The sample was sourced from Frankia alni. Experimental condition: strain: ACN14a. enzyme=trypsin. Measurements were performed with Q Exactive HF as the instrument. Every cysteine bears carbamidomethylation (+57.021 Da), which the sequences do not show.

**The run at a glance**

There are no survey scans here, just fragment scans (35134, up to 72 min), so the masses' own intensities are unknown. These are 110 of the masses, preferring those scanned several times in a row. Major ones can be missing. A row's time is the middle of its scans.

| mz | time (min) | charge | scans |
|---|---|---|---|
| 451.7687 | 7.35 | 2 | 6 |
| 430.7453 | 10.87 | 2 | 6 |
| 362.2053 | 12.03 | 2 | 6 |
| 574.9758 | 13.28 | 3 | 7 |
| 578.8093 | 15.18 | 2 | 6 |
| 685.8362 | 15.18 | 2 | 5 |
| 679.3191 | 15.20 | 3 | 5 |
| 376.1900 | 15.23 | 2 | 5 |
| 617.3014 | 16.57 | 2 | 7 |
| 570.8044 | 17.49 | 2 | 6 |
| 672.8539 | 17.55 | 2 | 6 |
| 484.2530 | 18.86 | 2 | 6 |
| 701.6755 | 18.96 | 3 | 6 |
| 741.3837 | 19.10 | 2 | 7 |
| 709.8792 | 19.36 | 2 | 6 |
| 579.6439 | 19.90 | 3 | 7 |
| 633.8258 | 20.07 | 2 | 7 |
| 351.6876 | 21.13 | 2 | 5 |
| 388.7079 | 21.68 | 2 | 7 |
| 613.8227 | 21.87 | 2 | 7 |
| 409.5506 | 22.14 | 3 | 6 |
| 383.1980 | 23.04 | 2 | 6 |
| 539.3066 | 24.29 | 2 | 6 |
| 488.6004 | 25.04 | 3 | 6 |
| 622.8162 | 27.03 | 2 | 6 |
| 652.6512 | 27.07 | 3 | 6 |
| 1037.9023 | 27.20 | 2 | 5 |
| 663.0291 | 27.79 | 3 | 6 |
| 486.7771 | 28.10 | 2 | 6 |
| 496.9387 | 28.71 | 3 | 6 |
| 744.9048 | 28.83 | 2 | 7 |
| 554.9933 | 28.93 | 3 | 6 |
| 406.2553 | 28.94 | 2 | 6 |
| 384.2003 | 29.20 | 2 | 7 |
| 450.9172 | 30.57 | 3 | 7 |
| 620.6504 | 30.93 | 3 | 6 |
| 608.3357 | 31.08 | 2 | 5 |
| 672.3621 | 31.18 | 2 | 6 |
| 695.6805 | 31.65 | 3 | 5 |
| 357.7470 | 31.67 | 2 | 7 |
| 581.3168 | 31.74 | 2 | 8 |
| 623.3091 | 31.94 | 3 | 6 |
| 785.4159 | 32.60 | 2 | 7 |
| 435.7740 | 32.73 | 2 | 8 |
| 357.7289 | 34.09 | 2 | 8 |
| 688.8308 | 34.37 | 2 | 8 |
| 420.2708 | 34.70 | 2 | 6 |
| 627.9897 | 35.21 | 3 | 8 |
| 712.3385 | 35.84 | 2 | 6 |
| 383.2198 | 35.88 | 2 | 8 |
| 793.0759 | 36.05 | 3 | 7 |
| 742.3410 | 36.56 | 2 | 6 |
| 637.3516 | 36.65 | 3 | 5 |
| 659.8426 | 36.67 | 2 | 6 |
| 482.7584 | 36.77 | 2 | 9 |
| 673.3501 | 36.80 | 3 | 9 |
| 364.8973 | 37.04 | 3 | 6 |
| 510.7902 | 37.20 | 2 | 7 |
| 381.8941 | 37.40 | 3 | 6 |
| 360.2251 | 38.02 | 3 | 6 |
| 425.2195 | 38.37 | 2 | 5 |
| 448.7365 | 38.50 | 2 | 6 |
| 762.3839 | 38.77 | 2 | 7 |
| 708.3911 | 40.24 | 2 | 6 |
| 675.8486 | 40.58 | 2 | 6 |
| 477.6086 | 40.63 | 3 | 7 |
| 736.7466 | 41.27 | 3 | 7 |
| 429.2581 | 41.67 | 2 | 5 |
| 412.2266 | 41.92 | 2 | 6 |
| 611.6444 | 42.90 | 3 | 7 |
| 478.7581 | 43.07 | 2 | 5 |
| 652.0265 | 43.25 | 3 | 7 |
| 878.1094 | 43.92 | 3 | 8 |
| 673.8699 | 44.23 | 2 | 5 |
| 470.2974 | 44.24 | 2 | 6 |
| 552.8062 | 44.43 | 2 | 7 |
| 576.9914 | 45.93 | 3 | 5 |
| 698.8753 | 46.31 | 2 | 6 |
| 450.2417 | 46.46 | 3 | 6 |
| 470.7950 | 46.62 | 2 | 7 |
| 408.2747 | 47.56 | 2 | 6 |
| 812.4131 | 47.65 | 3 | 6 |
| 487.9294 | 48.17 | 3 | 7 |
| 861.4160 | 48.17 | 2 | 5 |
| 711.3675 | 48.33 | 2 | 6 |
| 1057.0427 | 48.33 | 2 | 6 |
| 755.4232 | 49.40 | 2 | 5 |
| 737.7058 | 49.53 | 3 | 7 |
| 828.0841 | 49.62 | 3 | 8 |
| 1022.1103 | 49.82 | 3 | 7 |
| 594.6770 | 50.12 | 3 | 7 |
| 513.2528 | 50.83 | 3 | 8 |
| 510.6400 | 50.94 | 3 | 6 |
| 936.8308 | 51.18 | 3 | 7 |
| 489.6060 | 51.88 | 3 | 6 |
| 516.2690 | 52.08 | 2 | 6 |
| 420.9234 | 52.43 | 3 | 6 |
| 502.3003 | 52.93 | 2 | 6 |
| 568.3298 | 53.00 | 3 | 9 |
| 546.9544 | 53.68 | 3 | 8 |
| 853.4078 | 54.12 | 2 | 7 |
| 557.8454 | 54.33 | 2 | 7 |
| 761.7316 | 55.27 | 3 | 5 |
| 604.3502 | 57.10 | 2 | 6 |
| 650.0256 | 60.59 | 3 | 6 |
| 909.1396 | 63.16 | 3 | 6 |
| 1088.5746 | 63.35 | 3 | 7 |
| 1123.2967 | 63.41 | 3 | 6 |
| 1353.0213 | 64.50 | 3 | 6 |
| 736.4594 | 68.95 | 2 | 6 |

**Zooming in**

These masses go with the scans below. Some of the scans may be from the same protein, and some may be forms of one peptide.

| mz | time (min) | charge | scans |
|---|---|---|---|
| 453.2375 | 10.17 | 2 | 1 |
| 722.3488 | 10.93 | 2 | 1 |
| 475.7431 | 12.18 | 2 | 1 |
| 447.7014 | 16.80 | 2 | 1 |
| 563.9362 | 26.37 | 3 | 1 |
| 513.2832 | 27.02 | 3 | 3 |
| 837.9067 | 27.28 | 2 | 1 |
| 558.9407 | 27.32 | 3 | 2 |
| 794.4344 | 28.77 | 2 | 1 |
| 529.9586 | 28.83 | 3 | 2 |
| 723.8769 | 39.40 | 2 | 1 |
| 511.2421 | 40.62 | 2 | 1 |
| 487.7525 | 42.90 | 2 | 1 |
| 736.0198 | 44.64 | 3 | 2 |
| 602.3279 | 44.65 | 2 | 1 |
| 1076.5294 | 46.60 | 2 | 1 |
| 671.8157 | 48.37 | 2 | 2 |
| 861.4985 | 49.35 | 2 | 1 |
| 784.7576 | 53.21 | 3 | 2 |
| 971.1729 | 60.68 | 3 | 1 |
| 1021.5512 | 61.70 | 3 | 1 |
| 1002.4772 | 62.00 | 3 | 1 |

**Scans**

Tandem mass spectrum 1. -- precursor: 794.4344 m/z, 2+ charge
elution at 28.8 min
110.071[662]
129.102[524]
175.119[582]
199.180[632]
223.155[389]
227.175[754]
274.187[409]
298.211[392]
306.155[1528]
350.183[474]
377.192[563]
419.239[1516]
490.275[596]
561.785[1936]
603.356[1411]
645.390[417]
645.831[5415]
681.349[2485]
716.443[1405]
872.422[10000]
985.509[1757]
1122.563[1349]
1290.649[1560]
Explained peaks: {"y1": 175.119, "y7": 872.422, "y8": 985.509, "y9": 1122.563, "y9²⁺": 561.785, "y11": 1290.649, "y11²⁺": 645.831, "y12²⁺": 681.349, "b2": 227.175, "b3": 298.211, "b6": 603.356, "b7": 716.443, "a2": 199.180, "int PAH": 306.155, "int APAH": 377.192, "int PAHL": 419.239, "H immonium": 110.071}
Plausible peptides:
  LLAPAHLPQEQSQR	highly likely, 90%
Source protein: Sulfurtransferase (FRAAL0943, Q0RS56)

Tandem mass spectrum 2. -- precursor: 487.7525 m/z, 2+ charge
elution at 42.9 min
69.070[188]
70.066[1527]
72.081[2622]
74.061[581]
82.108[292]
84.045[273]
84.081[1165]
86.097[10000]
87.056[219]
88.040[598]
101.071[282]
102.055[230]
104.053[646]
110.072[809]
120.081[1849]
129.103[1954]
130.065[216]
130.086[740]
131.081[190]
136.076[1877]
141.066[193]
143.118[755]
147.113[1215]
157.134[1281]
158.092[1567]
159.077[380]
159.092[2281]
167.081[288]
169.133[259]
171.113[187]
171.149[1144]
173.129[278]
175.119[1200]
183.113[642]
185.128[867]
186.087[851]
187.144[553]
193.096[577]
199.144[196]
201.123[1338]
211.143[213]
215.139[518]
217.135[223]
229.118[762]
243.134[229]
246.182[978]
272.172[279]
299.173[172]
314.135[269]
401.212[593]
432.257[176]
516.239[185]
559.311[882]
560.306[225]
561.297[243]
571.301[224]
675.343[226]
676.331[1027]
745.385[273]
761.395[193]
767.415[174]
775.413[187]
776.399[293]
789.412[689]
Explained peaks: {"y1": 147.113, "y2": 246.182, "y3": 432.257, "y4": 561.297, "y5": 676.331, "y6": 789.412, "b2": 186.087, "b3": 299.173, "y1-H2O": 129.103, "y1-NH3": 130.086, "a1": 87.056, "a2": 158.092, "int AI-CO": 157.134, "int AI": 185.128, "int ID-CO": 201.123, "int ID": 229.118, "V immonium": 72.081, "E-H2O immonium": 84.045, "K-NH3 immonium": 84.081, "L/I immonium": 86.097, "D immonium": 88.040, "E immonium": 102.055, "W immonium": 159.092}
Plausible peptides:
  NAIDEWVK	almost certain, 99%
Source protein: Phosphate-binding protein (pstS, Q0RBM6)

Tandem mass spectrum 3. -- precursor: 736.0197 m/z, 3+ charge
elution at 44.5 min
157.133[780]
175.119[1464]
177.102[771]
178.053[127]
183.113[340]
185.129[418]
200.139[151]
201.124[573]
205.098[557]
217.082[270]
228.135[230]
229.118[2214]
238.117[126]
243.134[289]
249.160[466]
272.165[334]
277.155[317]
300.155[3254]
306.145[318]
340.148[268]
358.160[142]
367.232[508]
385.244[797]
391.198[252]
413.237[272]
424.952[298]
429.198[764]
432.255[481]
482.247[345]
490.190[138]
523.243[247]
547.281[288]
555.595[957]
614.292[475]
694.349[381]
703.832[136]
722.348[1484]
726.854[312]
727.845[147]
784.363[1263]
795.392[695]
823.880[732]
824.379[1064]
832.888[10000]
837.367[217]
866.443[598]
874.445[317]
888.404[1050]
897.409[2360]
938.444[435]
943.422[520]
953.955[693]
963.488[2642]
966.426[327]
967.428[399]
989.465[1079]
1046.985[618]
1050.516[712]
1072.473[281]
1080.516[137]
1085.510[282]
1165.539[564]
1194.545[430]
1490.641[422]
Explained peaks: {"y1": 175.119, "y6": 722.348, "y10²⁺": 614.292, "y14²⁺": 784.363, "y15²⁺": 832.888, "y16²⁺": 897.409, "y17²⁺": 953.955, "y18²⁺": 989.465, "y19²⁺": 1046.985, "b2": 229.118, "b3": 300.155, "b4": 413.237, "y15-H2O²⁺": 823.880, "y15-NH3²⁺": 824.379, "y16-H2O²⁺": 888.404, "a2": 201.124, "a4": 385.244, "int AI-CO": 157.133, "int AI": 185.129, "int IE": 243.134, "int DAIE": 429.198}
Plausible peptides:
  LDAIEPPAGDRYADMSTIDR	almost certain, 99%
Source protein: Aldo-keto reductase [NADP+] (FRAAL2956, Q0RLK4)
Probably co-isolated: GFTDSPATFDSVAR/2 at m/z 735.85, with b2 205.098, b3 306.145, y4 432.255, y5 547.281, y6 694.349, y9 963.488, y10 1050.516, y11 1165.539

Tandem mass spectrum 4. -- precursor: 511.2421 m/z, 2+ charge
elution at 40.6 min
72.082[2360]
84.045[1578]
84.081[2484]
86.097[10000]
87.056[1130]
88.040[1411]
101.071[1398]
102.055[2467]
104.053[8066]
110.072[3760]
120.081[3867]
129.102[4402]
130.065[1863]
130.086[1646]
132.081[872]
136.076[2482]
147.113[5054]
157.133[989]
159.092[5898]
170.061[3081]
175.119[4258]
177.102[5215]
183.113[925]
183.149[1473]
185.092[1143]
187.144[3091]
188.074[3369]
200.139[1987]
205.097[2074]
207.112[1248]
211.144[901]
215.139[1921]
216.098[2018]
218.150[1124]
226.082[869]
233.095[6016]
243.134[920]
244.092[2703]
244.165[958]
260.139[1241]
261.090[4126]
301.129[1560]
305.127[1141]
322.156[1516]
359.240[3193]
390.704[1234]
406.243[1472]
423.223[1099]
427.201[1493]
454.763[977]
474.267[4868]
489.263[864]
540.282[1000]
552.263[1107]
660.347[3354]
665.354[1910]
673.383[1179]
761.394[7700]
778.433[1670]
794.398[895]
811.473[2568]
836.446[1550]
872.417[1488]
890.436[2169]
Explained peaks: {"y1": 175.119, "y3": 359.240, "y4": 474.267, "y5": 660.347, "y6": 761.394, "y7": 890.436, "b2": 261.090, "a2": 233.095, "E-H2O immonium": 84.045, "L/I immonium": 86.097, "D immonium": 88.040, "E immonium": 102.055, "M immonium": 104.053, "W immonium": 159.092}
Plausible peptides:
  METWDAIR	almost certain, 99%
Source protein: NADH dehydrogenase/NAD(P)H nitroreductase (FRAAL2428, Q0RN18)

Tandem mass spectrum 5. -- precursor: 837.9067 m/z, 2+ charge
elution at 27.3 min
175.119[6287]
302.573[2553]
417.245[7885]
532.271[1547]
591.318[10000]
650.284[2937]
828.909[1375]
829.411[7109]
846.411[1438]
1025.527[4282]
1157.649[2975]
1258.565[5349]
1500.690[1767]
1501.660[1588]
Explained peaks: {"y1": 175.119, "y3": 417.245, "y4": 532.271, "y7": 829.411, "y9": 1025.527, "y10²⁺": 591.318, "b5": 650.284, "b7": 846.411, "b11": 1258.565, "b13": 1500.690, "p-H2O²⁺": 828.909}
Plausible peptides:
  SYQDRPVPAEDLER	highly likely, 90%
Source protein: NADH dehydrogenase/NAD(P)H nitroreductase (FRAAL2428, Q0RN18)

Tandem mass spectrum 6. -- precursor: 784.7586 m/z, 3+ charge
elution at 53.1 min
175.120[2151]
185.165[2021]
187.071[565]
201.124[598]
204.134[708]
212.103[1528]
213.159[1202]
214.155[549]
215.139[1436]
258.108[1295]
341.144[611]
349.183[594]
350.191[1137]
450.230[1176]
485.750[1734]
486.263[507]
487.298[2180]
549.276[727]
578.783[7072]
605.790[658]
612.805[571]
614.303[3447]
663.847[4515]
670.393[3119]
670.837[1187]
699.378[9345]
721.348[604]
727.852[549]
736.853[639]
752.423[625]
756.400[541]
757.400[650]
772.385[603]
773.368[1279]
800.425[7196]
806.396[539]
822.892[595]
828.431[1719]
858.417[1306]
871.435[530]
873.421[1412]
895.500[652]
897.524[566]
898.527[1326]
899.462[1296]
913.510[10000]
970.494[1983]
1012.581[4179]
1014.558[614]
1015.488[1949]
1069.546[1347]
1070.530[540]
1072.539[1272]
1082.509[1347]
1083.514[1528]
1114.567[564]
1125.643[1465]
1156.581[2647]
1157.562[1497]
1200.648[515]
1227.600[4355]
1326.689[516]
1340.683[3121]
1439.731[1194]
Explained peaks: {"y1": 175.120, "y4": 487.298, "y6": 699.378, "y6²⁺": 350.191, "y7": 800.425, "y8": 913.510, "y9": 1012.581, "y10": 1125.643, "b7": 828.431, "b8": 899.462, "b8²⁺": 450.230, "b9": 970.494, "b9²⁺": 485.750, "b11": 1156.581, "b11²⁺": 578.783, "b12": 1227.600, "b12²⁺": 614.303, "b13": 1340.683, "b13²⁺": 670.837, "b14": 1439.731, "y8-H2O": 895.500, "b6-NH3²⁺": 349.183, "b12-NH3²⁺": 605.790, "int LV-CO": 185.165, "int AD": 187.071, "int LV": 213.159, "int LT": 215.139, "int AAD": 258.108, "int PDQ": 341.144}
Plausible peptides:
  VSRLEENAAADALVLTPDQLAR	almost certain, 99%
Source protein: Aldo-keto reductase [NADP+] (FRAAL2956, Q0RLK4)

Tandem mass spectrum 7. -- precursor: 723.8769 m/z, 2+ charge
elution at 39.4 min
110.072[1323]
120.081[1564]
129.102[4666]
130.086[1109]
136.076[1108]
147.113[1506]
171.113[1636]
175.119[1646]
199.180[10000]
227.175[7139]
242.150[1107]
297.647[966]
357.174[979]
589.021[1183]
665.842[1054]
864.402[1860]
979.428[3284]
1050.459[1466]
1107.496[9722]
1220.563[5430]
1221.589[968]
Explained peaks: {"y1": 175.119, "y8": 864.402, "y9": 979.428, "y10": 1050.459, "y11": 1107.496, "y12": 1220.563, "b2": 227.175, "a2": 199.180, "int IG": 171.113, "int IGA": 242.150, "int IGAD": 357.174}
Plausible peptides:
  LIIGADDAESTVSR	highly likely, 90%
Source protein: Uncharacterized protein (FRAAL6760, Q0RB05)

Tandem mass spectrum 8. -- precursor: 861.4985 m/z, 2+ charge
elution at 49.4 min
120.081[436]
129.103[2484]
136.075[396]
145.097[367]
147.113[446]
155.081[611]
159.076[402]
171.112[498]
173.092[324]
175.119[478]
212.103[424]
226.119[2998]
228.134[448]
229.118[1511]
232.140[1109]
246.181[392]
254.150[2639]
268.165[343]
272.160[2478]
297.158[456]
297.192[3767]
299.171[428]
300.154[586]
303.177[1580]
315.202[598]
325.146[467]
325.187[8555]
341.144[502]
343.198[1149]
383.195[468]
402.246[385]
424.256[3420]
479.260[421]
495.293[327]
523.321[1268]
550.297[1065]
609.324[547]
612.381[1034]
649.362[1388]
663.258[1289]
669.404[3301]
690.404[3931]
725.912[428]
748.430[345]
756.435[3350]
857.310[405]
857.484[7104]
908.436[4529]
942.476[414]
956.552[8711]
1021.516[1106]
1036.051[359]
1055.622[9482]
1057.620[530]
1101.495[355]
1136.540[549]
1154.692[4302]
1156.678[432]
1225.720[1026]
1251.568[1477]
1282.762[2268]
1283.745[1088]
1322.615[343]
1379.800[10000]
Explained peaks: {"y1": 175.119, "y2": 232.140, "y3": 303.177, "y4": 402.246, "y6": 612.381, "y7": 669.404, "y8": 756.435, "y9": 857.484, "y10": 956.552, "y11": 1055.622, "y12": 1154.692, "y13": 1225.720, "y15": 1379.800, "y15²⁺": 690.404, "b2": 171.112, "b3": 272.160, "b4": 343.198, "b3-H2O": 254.150, "b4-H2O": 325.187, "b6-H2O": 479.260, "b7-H2O": 550.297, "b8-H2O": 649.362, "b9-H2O": 748.430, "a4": 315.202, "int TA-CO": 145.097, "int PG": 155.081, "int GT": 159.076, "int TA": 173.092, "int APG": 226.119, "int GAV": 228.134, "int GPL": 268.165, "int APGA": 297.158, "int PGAVV": 424.256, "int PGAVVV": 523.321}
Plausible peptides:
  LGTAPGAVVVTSGPLVAGR	almost certain, 99%
Source protein: Spermatogenesis-associated protein 20-like TRX domain-containing protein (FRAAL6208, Q0RCJ3)

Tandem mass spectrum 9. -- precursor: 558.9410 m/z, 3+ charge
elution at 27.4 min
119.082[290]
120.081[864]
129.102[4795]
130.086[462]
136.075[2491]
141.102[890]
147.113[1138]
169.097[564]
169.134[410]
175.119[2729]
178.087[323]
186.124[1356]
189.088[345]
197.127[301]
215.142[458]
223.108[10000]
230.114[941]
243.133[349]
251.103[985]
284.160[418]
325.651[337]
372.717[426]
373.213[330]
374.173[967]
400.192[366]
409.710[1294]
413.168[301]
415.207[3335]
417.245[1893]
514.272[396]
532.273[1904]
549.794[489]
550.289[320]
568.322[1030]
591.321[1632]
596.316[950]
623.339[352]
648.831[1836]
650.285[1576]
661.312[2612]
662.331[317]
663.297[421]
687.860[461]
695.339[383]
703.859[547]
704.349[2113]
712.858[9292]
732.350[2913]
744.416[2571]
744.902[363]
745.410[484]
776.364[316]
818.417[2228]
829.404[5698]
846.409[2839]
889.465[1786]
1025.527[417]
Same neutral mass as scan 5, in a different charge state and at about the same time. The peaks in common include that scan's b5, b7, y1, y3, y4, y7, y9 and y10²⁺.
Explained peaks: {"y1": 175.119, "y3": 417.245, "y4": 532.273, "y5": 661.312, "y6": 732.350, "y7": 829.404, "y7²⁺": 415.207, "y9": 1025.527, "y10²⁺": 591.321, "y11²⁺": 648.831, "y12²⁺": 712.858, "b2": 251.103, "b5": 650.285, "b5²⁺": 325.651, "b6²⁺": 374.173, "b7": 846.409, "y12-H2O²⁺": 703.859, "y12-NH3²⁺": 704.349, "a2": 223.108, "a7": 818.417, "int PA-CO": 141.102, "int PA": 169.097, "int PV-CO": 169.134, "int PV": 197.127, "int LE": 243.133, "int QDR": 400.192, "int PAED": 413.168, "Y immonium": 136.075}
Plausible peptides:
  SYQDRPVPAEDLER	almost certain, 99%
Source protein: NADH dehydrogenase/NAD(P)H nitroreductase (FRAAL2428, Q0RN18)

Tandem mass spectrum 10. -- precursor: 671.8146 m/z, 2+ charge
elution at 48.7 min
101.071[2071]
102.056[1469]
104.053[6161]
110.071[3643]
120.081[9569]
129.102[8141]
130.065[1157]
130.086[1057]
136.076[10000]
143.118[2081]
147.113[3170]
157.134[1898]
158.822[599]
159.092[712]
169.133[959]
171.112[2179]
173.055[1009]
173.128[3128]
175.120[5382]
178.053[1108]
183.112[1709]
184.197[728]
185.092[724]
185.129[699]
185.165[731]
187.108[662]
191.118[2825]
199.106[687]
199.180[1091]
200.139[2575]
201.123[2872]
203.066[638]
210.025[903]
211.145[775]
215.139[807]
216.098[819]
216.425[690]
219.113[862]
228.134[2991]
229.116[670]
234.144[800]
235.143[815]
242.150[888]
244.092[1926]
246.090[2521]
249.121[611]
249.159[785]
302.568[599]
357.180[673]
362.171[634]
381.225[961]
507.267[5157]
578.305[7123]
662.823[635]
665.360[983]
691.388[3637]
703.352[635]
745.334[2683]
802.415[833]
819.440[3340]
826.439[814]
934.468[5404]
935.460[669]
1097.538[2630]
Explained peaks: {"y1": 175.120, "y5": 507.267, "y6": 578.305, "y7": 691.388, "y8": 819.440, "y9": 934.468, "y10": 1097.538, "b3": 246.090, "y8-NH3": 802.415, "int LA-CO": 157.134, "int LA": 185.129, "int FA-CO": 191.118, "int DQ-CO": 216.098, "int FA": 219.113, "int QL": 242.150, "int DQ": 244.092, "Q immonium": 101.071, "M immonium": 104.053, "F immonium": 120.081, "Y immonium": 136.076}
Plausible peptides:
  GGMYDQLAGGFAR	almost certain, 99%
Source protein: Spermatogenesis-associated protein 20-like TRX domain-containing protein (FRAAL6208, Q0RCJ3)

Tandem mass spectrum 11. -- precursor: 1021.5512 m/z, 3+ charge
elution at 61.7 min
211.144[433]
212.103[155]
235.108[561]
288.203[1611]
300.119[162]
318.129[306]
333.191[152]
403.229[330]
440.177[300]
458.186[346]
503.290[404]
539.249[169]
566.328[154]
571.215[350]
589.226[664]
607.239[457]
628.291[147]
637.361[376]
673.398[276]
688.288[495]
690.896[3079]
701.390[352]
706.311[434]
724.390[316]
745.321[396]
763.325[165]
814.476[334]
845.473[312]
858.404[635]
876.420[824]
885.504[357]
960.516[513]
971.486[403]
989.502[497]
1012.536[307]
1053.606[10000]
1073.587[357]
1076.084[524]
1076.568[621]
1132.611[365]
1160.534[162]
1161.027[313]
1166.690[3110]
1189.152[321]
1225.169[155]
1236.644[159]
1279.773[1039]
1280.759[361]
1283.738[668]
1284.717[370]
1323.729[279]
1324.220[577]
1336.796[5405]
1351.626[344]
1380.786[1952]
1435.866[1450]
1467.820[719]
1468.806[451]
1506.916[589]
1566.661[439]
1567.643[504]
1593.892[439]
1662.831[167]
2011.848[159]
Explained peaks: {"y3": 333.191, "y5": 503.290, "y7": 673.398, "y9": 845.473, "y10": 960.516, "y11": 1073.587, "y13": 1283.738, "y14": 1380.786, "y14²⁺": 690.896, "y15": 1467.820, "b7": 566.328, "b8": 637.361, "b9": 724.390, "b15": 1236.644, "b19-H2O": 1662.831}
Plausible peptides:
  GPVAGLAASPTSGVADELSPPLLDTAVAGLSAR as its M+2 isotope	highly likely, 90%
Source protein: Spermatogenesis-associated protein 20-like TRX domain-containing protein (FRAAL6208, Q0RCJ3)

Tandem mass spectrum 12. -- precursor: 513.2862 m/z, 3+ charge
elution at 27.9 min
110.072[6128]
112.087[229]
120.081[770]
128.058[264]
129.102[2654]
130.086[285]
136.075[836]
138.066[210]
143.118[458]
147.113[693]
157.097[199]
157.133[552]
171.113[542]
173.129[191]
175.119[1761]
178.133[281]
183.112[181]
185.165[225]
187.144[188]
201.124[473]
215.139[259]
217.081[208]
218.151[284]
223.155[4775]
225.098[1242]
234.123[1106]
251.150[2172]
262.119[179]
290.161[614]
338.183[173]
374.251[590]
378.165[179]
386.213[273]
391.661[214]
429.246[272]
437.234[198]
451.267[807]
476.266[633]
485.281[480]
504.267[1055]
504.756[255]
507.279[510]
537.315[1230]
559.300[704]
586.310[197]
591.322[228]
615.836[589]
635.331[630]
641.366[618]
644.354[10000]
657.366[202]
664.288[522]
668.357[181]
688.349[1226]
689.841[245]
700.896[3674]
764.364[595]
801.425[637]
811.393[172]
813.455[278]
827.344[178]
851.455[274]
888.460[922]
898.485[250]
Explained peaks: {"y1": 175.119, "y8²⁺": 451.267, "y10²⁺": 559.300, "y12²⁺": 644.354, "y13²⁺": 700.896, "b2": 251.150, "y5-NH3": 657.366, "y7-NH3": 813.455, "b3-H2O": 290.161, "a2": 223.155, "p-H2O³⁺": 507.279, "int GV-CO": 129.102, "int IG-CO": 143.118, "int GV": 157.097, "int IG": 171.113, "int LS-CO": 173.129, "int LS-H2O": 183.112, "int TI-CO": 187.144, "int LS": 201.124, "int TI": 215.139, "int SE": 217.081, "H immonium": 110.072, "R-NH3 immonium": 112.087}
Plausible peptides:
  HIGLSEAGVETIRR	highly likely, 90%
Source protein: Aldo-keto reductase [NADP+] (FRAAL2956, Q0RLK4)

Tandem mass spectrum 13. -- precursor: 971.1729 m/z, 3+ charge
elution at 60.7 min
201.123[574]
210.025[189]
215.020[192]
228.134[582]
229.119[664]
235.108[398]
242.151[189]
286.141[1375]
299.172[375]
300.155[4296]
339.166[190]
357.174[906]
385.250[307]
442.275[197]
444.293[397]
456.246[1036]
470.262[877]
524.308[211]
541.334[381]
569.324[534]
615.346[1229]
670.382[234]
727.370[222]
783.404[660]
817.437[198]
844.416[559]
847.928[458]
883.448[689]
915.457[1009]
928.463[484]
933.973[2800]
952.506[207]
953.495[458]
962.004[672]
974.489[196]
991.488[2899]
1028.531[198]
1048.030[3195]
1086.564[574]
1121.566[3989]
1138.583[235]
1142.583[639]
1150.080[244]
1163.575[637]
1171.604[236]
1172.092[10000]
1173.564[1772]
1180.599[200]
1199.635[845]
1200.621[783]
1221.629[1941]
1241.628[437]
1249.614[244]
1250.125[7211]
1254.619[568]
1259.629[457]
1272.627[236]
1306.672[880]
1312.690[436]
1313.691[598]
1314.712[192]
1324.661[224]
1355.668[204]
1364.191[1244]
Explained peaks: {"y4": 444.293, "y13²⁺": 783.404, "y14²⁺": 847.928, "y15²⁺": 883.448, "y16²⁺": 933.973, "y17²⁺": 991.488, "y18²⁺": 1048.030, "y19²⁺": 1121.566, "y20²⁺": 1172.092, "y21²⁺": 1221.629, "y22²⁺": 1250.125, "y23²⁺": 1306.672, "y24²⁺": 1364.191, "b3": 300.155, "b5": 470.262, "b6": 569.324, "b7": 670.382, "b8": 817.437, "y11-NH3": 1272.627, "y20-NH3²⁺": 1163.575, "y22-NH3²⁺": 1241.628, "y24-NH3²⁺": 1355.668, "b12-H2O": 1199.635, "a6": 541.334, "int VT": 201.123, "int LD": 229.119, "int DLG": 286.141}
Plausible peptides:
  ALDLGVTFLDTAEIYGPYRNEELVGR	highly likely, 90%
Source protein: Aldo-keto reductase [NADP+] (FRAAL2956, Q0RLK4)

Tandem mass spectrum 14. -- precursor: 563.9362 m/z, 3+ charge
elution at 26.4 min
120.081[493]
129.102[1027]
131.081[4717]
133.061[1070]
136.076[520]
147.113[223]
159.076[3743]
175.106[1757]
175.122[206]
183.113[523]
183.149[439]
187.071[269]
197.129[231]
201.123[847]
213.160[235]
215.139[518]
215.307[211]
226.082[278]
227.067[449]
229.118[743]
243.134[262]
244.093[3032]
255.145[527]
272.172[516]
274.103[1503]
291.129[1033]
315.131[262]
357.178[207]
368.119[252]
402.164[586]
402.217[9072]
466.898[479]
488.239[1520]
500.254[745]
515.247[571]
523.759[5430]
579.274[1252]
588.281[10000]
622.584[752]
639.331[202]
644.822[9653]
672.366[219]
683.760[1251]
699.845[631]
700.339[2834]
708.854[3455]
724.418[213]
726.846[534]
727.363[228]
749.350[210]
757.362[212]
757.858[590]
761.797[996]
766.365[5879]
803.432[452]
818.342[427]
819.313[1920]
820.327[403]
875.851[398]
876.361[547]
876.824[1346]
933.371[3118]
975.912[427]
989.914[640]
Explained peaks: {"y1": 175.122, "y2": 272.172, "y5": 500.254, "y7": 803.432, "y7²⁺": 402.217, "y9²⁺": 488.239, "y10²⁺": 523.759, "y11²⁺": 588.281, "y12²⁺": 644.822, "y13²⁺": 708.854, "y14²⁺": 766.365, "b2": 159.076, "b3": 274.103, "b4": 402.164, "b5": 515.247, "y2-NH3": 255.145, "y6-NH3": 639.331, "y11-H2O²⁺": 579.274, "y13-H2O²⁺": 699.845, "y13-NH3²⁺": 700.339, "y14-H2O²⁺": 757.362, "y14-NH3²⁺": 757.858, "a2": 131.081, "int AD": 187.071, "int LE-CO": 215.139, "int LE": 243.134, "int DQ": 244.093, "int ADQ": 315.131, "int DQL": 357.178, "F immonium": 120.081}
Plausible peptides:
  SADQLEAGDFRGGNPR	almost certain, 99%
Source protein: Aldo-keto reductase [NADP+] (FRAAL2956, Q0RLK4)

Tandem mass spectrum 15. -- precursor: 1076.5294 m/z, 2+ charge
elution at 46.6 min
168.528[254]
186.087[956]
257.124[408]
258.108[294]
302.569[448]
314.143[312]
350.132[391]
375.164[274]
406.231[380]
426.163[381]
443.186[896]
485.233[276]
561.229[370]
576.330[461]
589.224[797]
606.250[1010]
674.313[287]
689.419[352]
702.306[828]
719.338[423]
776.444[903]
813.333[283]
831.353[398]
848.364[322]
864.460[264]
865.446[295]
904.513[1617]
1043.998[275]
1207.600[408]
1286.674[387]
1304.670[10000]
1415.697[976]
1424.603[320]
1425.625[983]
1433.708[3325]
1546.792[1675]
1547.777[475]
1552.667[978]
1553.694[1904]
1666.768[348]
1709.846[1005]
Explained peaks: {"y4": 406.231, "y6": 576.330, "y7": 689.419, "y8": 776.444, "y10": 904.513, "y13": 1207.600, "y14": 1304.670, "y15": 1433.708, "y16": 1546.792, "y17": 1709.846, "b2": 186.087, "b3": 257.124, "b4": 314.143, "b5": 443.186, "b6": 606.250, "b7": 719.338, "b8": 848.364, "y14-H2O": 1286.674, "y15-H2O": 1415.697, "b5-NH3": 426.163, "b6-NH3": 589.224, "b7-NH3": 702.306, "b8-NH3": 831.353, "int AGE": 258.108, "int GEY": 350.132}
Plausible peptides:
  NAAGEYIEPSTDGASLGLSTAK	almost certain, 99%
Source protein: Phosphate-binding protein (pstS, Q0RBM6)

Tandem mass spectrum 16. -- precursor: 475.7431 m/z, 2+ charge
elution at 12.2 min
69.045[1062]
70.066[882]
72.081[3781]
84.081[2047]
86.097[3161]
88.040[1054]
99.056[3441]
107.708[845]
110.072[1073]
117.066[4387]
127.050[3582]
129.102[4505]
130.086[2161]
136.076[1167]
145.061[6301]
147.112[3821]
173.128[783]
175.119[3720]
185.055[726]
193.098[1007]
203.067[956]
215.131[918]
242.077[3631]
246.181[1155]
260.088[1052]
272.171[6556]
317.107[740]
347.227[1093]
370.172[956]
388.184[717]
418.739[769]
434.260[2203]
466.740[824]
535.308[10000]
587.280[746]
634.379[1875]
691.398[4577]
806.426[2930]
Explained peaks: {"y1": 147.112, "y2": 246.181, "y3": 347.227, "y4": 434.260, "y5": 535.308, "y6": 634.379, "y7": 691.398, "y8": 806.426, "b2": 145.061, "b3": 260.088, "b4": 317.107, "y1-H2O": 129.102, "y1-NH3": 130.086, "b2-H2O": 127.050, "b3-H2O": 242.077, "a2": 117.066, "p-H2O²⁺": 466.740, "int SD-H2O": 185.055, "int SD": 203.067, "V immonium": 72.081, "K-NH3 immonium": 84.081, "D immonium": 88.040}
Plausible peptides:
  GSDGVTSTVK	almost certain, 99%
Source protein: Phosphate-binding protein (pstS, Q0RBM6)

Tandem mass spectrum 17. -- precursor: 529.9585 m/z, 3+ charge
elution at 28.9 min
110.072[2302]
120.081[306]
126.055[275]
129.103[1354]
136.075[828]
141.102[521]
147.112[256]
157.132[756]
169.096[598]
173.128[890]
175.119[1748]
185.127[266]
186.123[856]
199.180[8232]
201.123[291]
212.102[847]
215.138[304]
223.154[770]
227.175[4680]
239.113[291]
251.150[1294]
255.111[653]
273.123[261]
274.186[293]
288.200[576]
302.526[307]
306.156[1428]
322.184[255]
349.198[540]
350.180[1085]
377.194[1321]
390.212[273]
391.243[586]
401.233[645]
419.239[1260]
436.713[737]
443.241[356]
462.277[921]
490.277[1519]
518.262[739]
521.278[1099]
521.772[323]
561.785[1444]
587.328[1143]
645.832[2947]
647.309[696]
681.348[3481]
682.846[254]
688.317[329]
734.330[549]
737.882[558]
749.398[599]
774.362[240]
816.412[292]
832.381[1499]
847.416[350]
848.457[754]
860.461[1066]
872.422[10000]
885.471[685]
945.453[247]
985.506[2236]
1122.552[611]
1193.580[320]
The same neutral mass as scan 1, at another charge and at about the same time. Shared peaks include scan 1's b2, y1, y7, y8, y9, y9²⁺, y11²⁺ and y12²⁺.
Explained peaks: {"y1": 175.119, "y3": 390.212, "y4": 518.262, "y5": 647.309, "y7": 872.422, "y7²⁺": 436.713, "y8": 985.506, "y9": 1122.552, "y9²⁺": 561.785, "y11²⁺": 645.832, "y12²⁺": 681.348, "y13²⁺": 737.882, "b2": 227.175, "b9-H2O²⁺": 462.277, "a2": 199.180, "int AP-CO": 141.102, "int LA-CO": 157.132, "int AP": 169.096, "int LA": 185.127, "int HL-CO": 223.154, "int HL": 251.150, "int PAH": 306.156, "int AHL": 322.184, "int APAH": 377.194, "int PAHL": 419.239, "H immonium": 110.072}
Plausible peptides:
  LLAPAHLPQEQSQR	almost certain, 99%
Source protein: Sulfurtransferase (FRAAL0943, Q0RS56)

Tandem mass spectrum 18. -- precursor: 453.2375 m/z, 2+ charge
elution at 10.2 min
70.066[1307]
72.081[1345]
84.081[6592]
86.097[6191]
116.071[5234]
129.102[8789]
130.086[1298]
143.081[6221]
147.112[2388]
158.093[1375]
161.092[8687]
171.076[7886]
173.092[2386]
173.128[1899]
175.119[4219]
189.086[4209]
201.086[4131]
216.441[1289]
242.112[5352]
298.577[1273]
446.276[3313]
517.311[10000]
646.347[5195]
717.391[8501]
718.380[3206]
Explained peaks: {"y1": 175.119, "y4": 446.276, "y5": 517.311, "y6": 646.347, "y7": 717.391, "b2": 189.086, "y1-NH3": 158.093, "b2-H2O": 171.076, "b3-H2O": 242.112, "a2": 161.092, "int TA": 173.092, "int AE": 201.086, "V immonium": 72.081}
Plausible peptides:
  STAEATVAR	almost certain, 99%
Source protein: Spermatogenesis-associated protein 20-like TRX domain-containing protein (FRAAL6208, Q0RCJ3)

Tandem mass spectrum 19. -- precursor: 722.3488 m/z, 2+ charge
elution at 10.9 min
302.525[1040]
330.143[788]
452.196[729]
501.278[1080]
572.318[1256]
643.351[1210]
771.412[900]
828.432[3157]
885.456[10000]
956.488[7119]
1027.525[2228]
Explained peaks: {"y5": 501.278, "y6": 572.318, "y7": 643.351, "y9": 771.412, "y10": 828.432, "y11": 885.456, "y12": 956.488, "y13": 1027.525, "b5": 330.143}
Plausible peptides:
  SAGGGSAAGGGAAAGPTAR	almost certain, 99%
Source protein: Adenosine deaminase (FRAAL1027, Q0RRX3)

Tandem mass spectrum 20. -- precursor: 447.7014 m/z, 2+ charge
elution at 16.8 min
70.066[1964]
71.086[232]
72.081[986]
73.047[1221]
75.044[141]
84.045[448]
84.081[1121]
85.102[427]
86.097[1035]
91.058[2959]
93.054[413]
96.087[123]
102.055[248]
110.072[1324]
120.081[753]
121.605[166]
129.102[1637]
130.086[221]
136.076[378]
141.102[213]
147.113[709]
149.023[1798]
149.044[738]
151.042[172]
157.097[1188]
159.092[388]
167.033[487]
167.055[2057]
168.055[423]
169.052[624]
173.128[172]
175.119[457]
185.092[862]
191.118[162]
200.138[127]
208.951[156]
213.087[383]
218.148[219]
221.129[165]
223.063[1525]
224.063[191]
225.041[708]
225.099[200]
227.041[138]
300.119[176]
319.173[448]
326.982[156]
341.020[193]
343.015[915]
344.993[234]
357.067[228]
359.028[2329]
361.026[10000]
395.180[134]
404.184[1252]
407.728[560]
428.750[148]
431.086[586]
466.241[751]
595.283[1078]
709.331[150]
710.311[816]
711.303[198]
Explained peaks: {"y1": 175.119, "y3": 319.173, "y4": 466.241, "y5": 595.283, "y6": 710.311, "y7²⁺": 404.184, "b2": 185.092, "b3": 300.119, "y7-H2O²⁺": 395.180, "a2": 157.097, "P immonium": 70.066, "E-H2O immonium": 84.045, "E immonium": 102.055, "F immonium": 120.081}
Plausible peptides:
  SPDEFSGR	highly likely, 90%
Source protein: Sulfurtransferase (FRAAL0943, Q0RS56)

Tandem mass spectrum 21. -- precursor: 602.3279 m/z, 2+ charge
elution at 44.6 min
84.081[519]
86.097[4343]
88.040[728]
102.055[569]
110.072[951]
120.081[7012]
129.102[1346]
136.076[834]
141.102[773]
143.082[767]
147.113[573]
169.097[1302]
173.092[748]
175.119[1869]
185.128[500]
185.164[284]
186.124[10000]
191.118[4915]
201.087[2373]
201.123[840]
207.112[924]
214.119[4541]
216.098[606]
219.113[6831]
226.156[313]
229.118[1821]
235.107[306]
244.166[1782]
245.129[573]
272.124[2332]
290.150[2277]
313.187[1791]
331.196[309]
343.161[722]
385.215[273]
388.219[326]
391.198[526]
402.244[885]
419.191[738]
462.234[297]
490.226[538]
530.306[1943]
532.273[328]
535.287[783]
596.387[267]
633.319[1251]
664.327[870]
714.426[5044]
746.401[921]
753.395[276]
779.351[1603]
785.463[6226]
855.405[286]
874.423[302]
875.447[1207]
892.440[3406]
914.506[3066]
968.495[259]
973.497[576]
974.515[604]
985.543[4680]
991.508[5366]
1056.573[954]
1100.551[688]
Explained peaks: {"y1": 175.119, "y3": 402.244, "y4": 530.306, "y6": 714.426, "y7": 785.463, "y8": 914.506, "y9": 985.543, "y10": 1056.573, "b2": 219.113, "b3": 290.150, "b4": 419.191, "b5": 490.226, "y3-NH3": 385.215, "a2": 191.118, "a4": 391.198, "a5": 462.234, "int AA": 143.082, "int AE-CO": 173.092, "int AL": 185.128, "int AE": 201.087, "int AAE": 272.124, "int AAEA": 343.161, "L/I immonium": 86.097, "E immonium": 102.055, "F immonium": 120.081}
Plausible peptides:
  FAAEALAQNLR	almost certain, 99%
Source protein: Aldo-keto reductase [NADP+] (FRAAL2956, Q0RLK4)
Probably co-isolated: NVVLDEFGSPK/2 at m/z 602.81, with y1 147.113, b2 214.119, y2 244.166, b3 313.187, y3 331.196, y4 388.219, y5 535.287, y6 664.327, y7 779.351, y8 892.440, y9 991.508

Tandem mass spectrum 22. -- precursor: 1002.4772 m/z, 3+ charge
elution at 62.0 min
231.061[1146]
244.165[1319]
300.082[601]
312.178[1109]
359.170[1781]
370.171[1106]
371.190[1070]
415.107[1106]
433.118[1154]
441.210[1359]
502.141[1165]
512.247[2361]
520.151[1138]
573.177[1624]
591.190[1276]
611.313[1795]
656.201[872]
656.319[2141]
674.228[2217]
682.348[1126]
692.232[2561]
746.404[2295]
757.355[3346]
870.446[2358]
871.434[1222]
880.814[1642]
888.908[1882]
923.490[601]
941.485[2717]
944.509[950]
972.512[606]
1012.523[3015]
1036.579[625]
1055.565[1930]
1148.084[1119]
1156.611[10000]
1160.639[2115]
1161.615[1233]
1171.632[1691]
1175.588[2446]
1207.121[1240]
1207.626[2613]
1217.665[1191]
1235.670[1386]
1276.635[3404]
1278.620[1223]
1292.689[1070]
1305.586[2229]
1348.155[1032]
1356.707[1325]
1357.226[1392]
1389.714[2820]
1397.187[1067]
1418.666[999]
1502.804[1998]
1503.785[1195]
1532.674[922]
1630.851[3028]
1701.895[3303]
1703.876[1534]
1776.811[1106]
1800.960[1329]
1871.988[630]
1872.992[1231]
Explained peaks: {"y2": 312.178, "y4": 512.247, "y6": 656.319, "y7": 757.355, "y8": 870.446, "y9": 941.485, "y10": 1012.523, "y11": 1175.588, "y12": 1276.635, "y13": 1389.714, "y14": 1502.804, "y16": 1630.851, "y17": 1701.895, "y18": 1800.960, "y19": 1871.988, "y24²⁺": 1156.611, "y25²⁺": 1207.121, "b2": 231.061, "b4": 433.118, "b5": 520.151, "b6": 591.190, "b7": 692.232, "y7-H2O²⁺": 370.171, "y22-H2O²⁺": 1055.565, "y24-NH3²⁺": 1148.084, "b3-H2O": 300.082, "b4-H2O": 415.107, "b5-H2O": 502.141, "b6-H2O": 573.177, "b7-H2O": 674.228, "int PSGQA": 441.210, "y25²⁺ isotope": 1207.626, "y19 isotope": 1872.992}
Plausible peptides:
  DDSDSATPSGQAAVAGALLTYAALTGSAEHR as its M+2 isotope	highly likely, 95%
Source protein: Spermatogenesis-associated protein 20-like TRX domain-containing protein (FRAAL6208, Q0RCJ3)

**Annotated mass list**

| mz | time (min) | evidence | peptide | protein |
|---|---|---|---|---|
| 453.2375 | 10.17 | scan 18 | STAEATVAR | Spermatogenesis-associated protein 20-like TRX domain-containing protein (Q0RCJ3) |
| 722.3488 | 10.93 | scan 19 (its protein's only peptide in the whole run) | SAGGGSAAGGGAAAGPTAR | Adenosine deaminase (Q0RRX3) (rests on one peptide) |
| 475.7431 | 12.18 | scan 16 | GSDGVTSTVK | pstS |
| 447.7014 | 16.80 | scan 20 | SPDEFSGR | Sulfurtransferase (Q0RS56) |
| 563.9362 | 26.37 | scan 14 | SADQLEAGDFRGGNPR | Aldo-keto reductase [NADP+] (Q0RLK4) |
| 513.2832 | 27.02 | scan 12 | HIGLSEAGVETIRR | Aldo-keto reductase [NADP+] (Q0RLK4) |
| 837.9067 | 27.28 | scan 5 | SYQDRPVPAEDLER | NADH dehydrogenase/NAD(P)H nitroreductase (Q0RN18) |
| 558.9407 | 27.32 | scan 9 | SYQDRPVPAEDLER | NADH dehydrogenase/NAD(P)H nitroreductase (Q0RN18) |
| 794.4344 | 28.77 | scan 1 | LLAPAHLPQEQSQR | Sulfurtransferase (Q0RS56) |
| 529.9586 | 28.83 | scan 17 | LLAPAHLPQEQSQR | Sulfurtransferase (Q0RS56) |
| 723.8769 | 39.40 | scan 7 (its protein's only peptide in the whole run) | LIIGADDAESTVSR | Uncharacterized protein (Q0RB05) (rests on one peptide) |
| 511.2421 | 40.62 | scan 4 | METWDAIR | NADH dehydrogenase/NAD(P)H nitroreductase (Q0RN18) |
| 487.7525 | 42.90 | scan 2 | NAIDEWVK | pstS |
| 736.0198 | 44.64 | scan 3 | LDAIEPPAGDRYADMSTIDR | Aldo-keto reductase [NADP+] (Q0RLK4) |
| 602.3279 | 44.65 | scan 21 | FAAEALAQNLR | Aldo-keto reductase [NADP+] (Q0RLK4) |
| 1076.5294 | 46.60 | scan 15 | NAAGEYIEPSTDGASLGLSTAK | pstS |
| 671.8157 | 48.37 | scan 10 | GGMYDQLAGGFAR | Spermatogenesis-associated protein 20-like TRX domain-containing protein (Q0RCJ3) |
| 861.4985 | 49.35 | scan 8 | LGTAPGAVVVTSGPLVAGR | Spermatogenesis-associated protein 20-like TRX domain-containing protein (Q0RCJ3) |
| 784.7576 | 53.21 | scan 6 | VSRLEENAAADALVLTPDQLAR | Aldo-keto reductase [NADP+] (Q0RLK4) |
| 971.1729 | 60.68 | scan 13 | ALDLGVTFLDTAEIYGPYRNEELVGR | Aldo-keto reductase [NADP+] (Q0RLK4) |
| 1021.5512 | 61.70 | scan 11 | GPVAGLAASPTSGVADELSPPLLDTAVAGLSAR as its M+2 isotope | Spermatogenesis-associated protein 20-like TRX domain-containing protein (Q0RCJ3) |
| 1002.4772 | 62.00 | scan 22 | DDSDSATPSGQAAVAGALLTYAALTGSAEHR as its M+2 isotope | Spermatogenesis-associated protein 20-like TRX domain-containing protein (Q0RCJ3) |

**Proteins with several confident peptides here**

- Scans 1, 17 and 20: 2 peptides of Sulfurtransferase (FRAAL0943, Q0RS56). These scans cover residues 159-180 of its 271 residues.
- Scans 2, 15 and 16: 3 peptides of Phosphate-binding protein (pstS, Q0RBM6). These scans cover residues 49-56, 216-225 and 251-272 of its 356 residues.
- Scans 3, 6, 12, 13, 14 and 21: 6 peptides of Aldo-keto reductase [NADP+] (FRAAL2956, Q0RLK4). These scans cover residues 22-47, 130-143, 196-222 and 262-303 of its 303 residues.
- Scans 4, 5 and 9: 2 peptides of NADH dehydrogenase/NAD(P)H nitroreductase (FRAAL2428, Q0RN18). These scans cover residues 1-8 and 15-28 of its 171 residues.
- Scans 8, 10, 11, 18 and 22: 5 peptides of Spermatogenesis-associated protein 20-like TRX domain-containing protein (FRAAL6208, Q0RCJ3). These scans cover residues 170-202, 251-263, 543-582 and 625-643 of its 676 residues.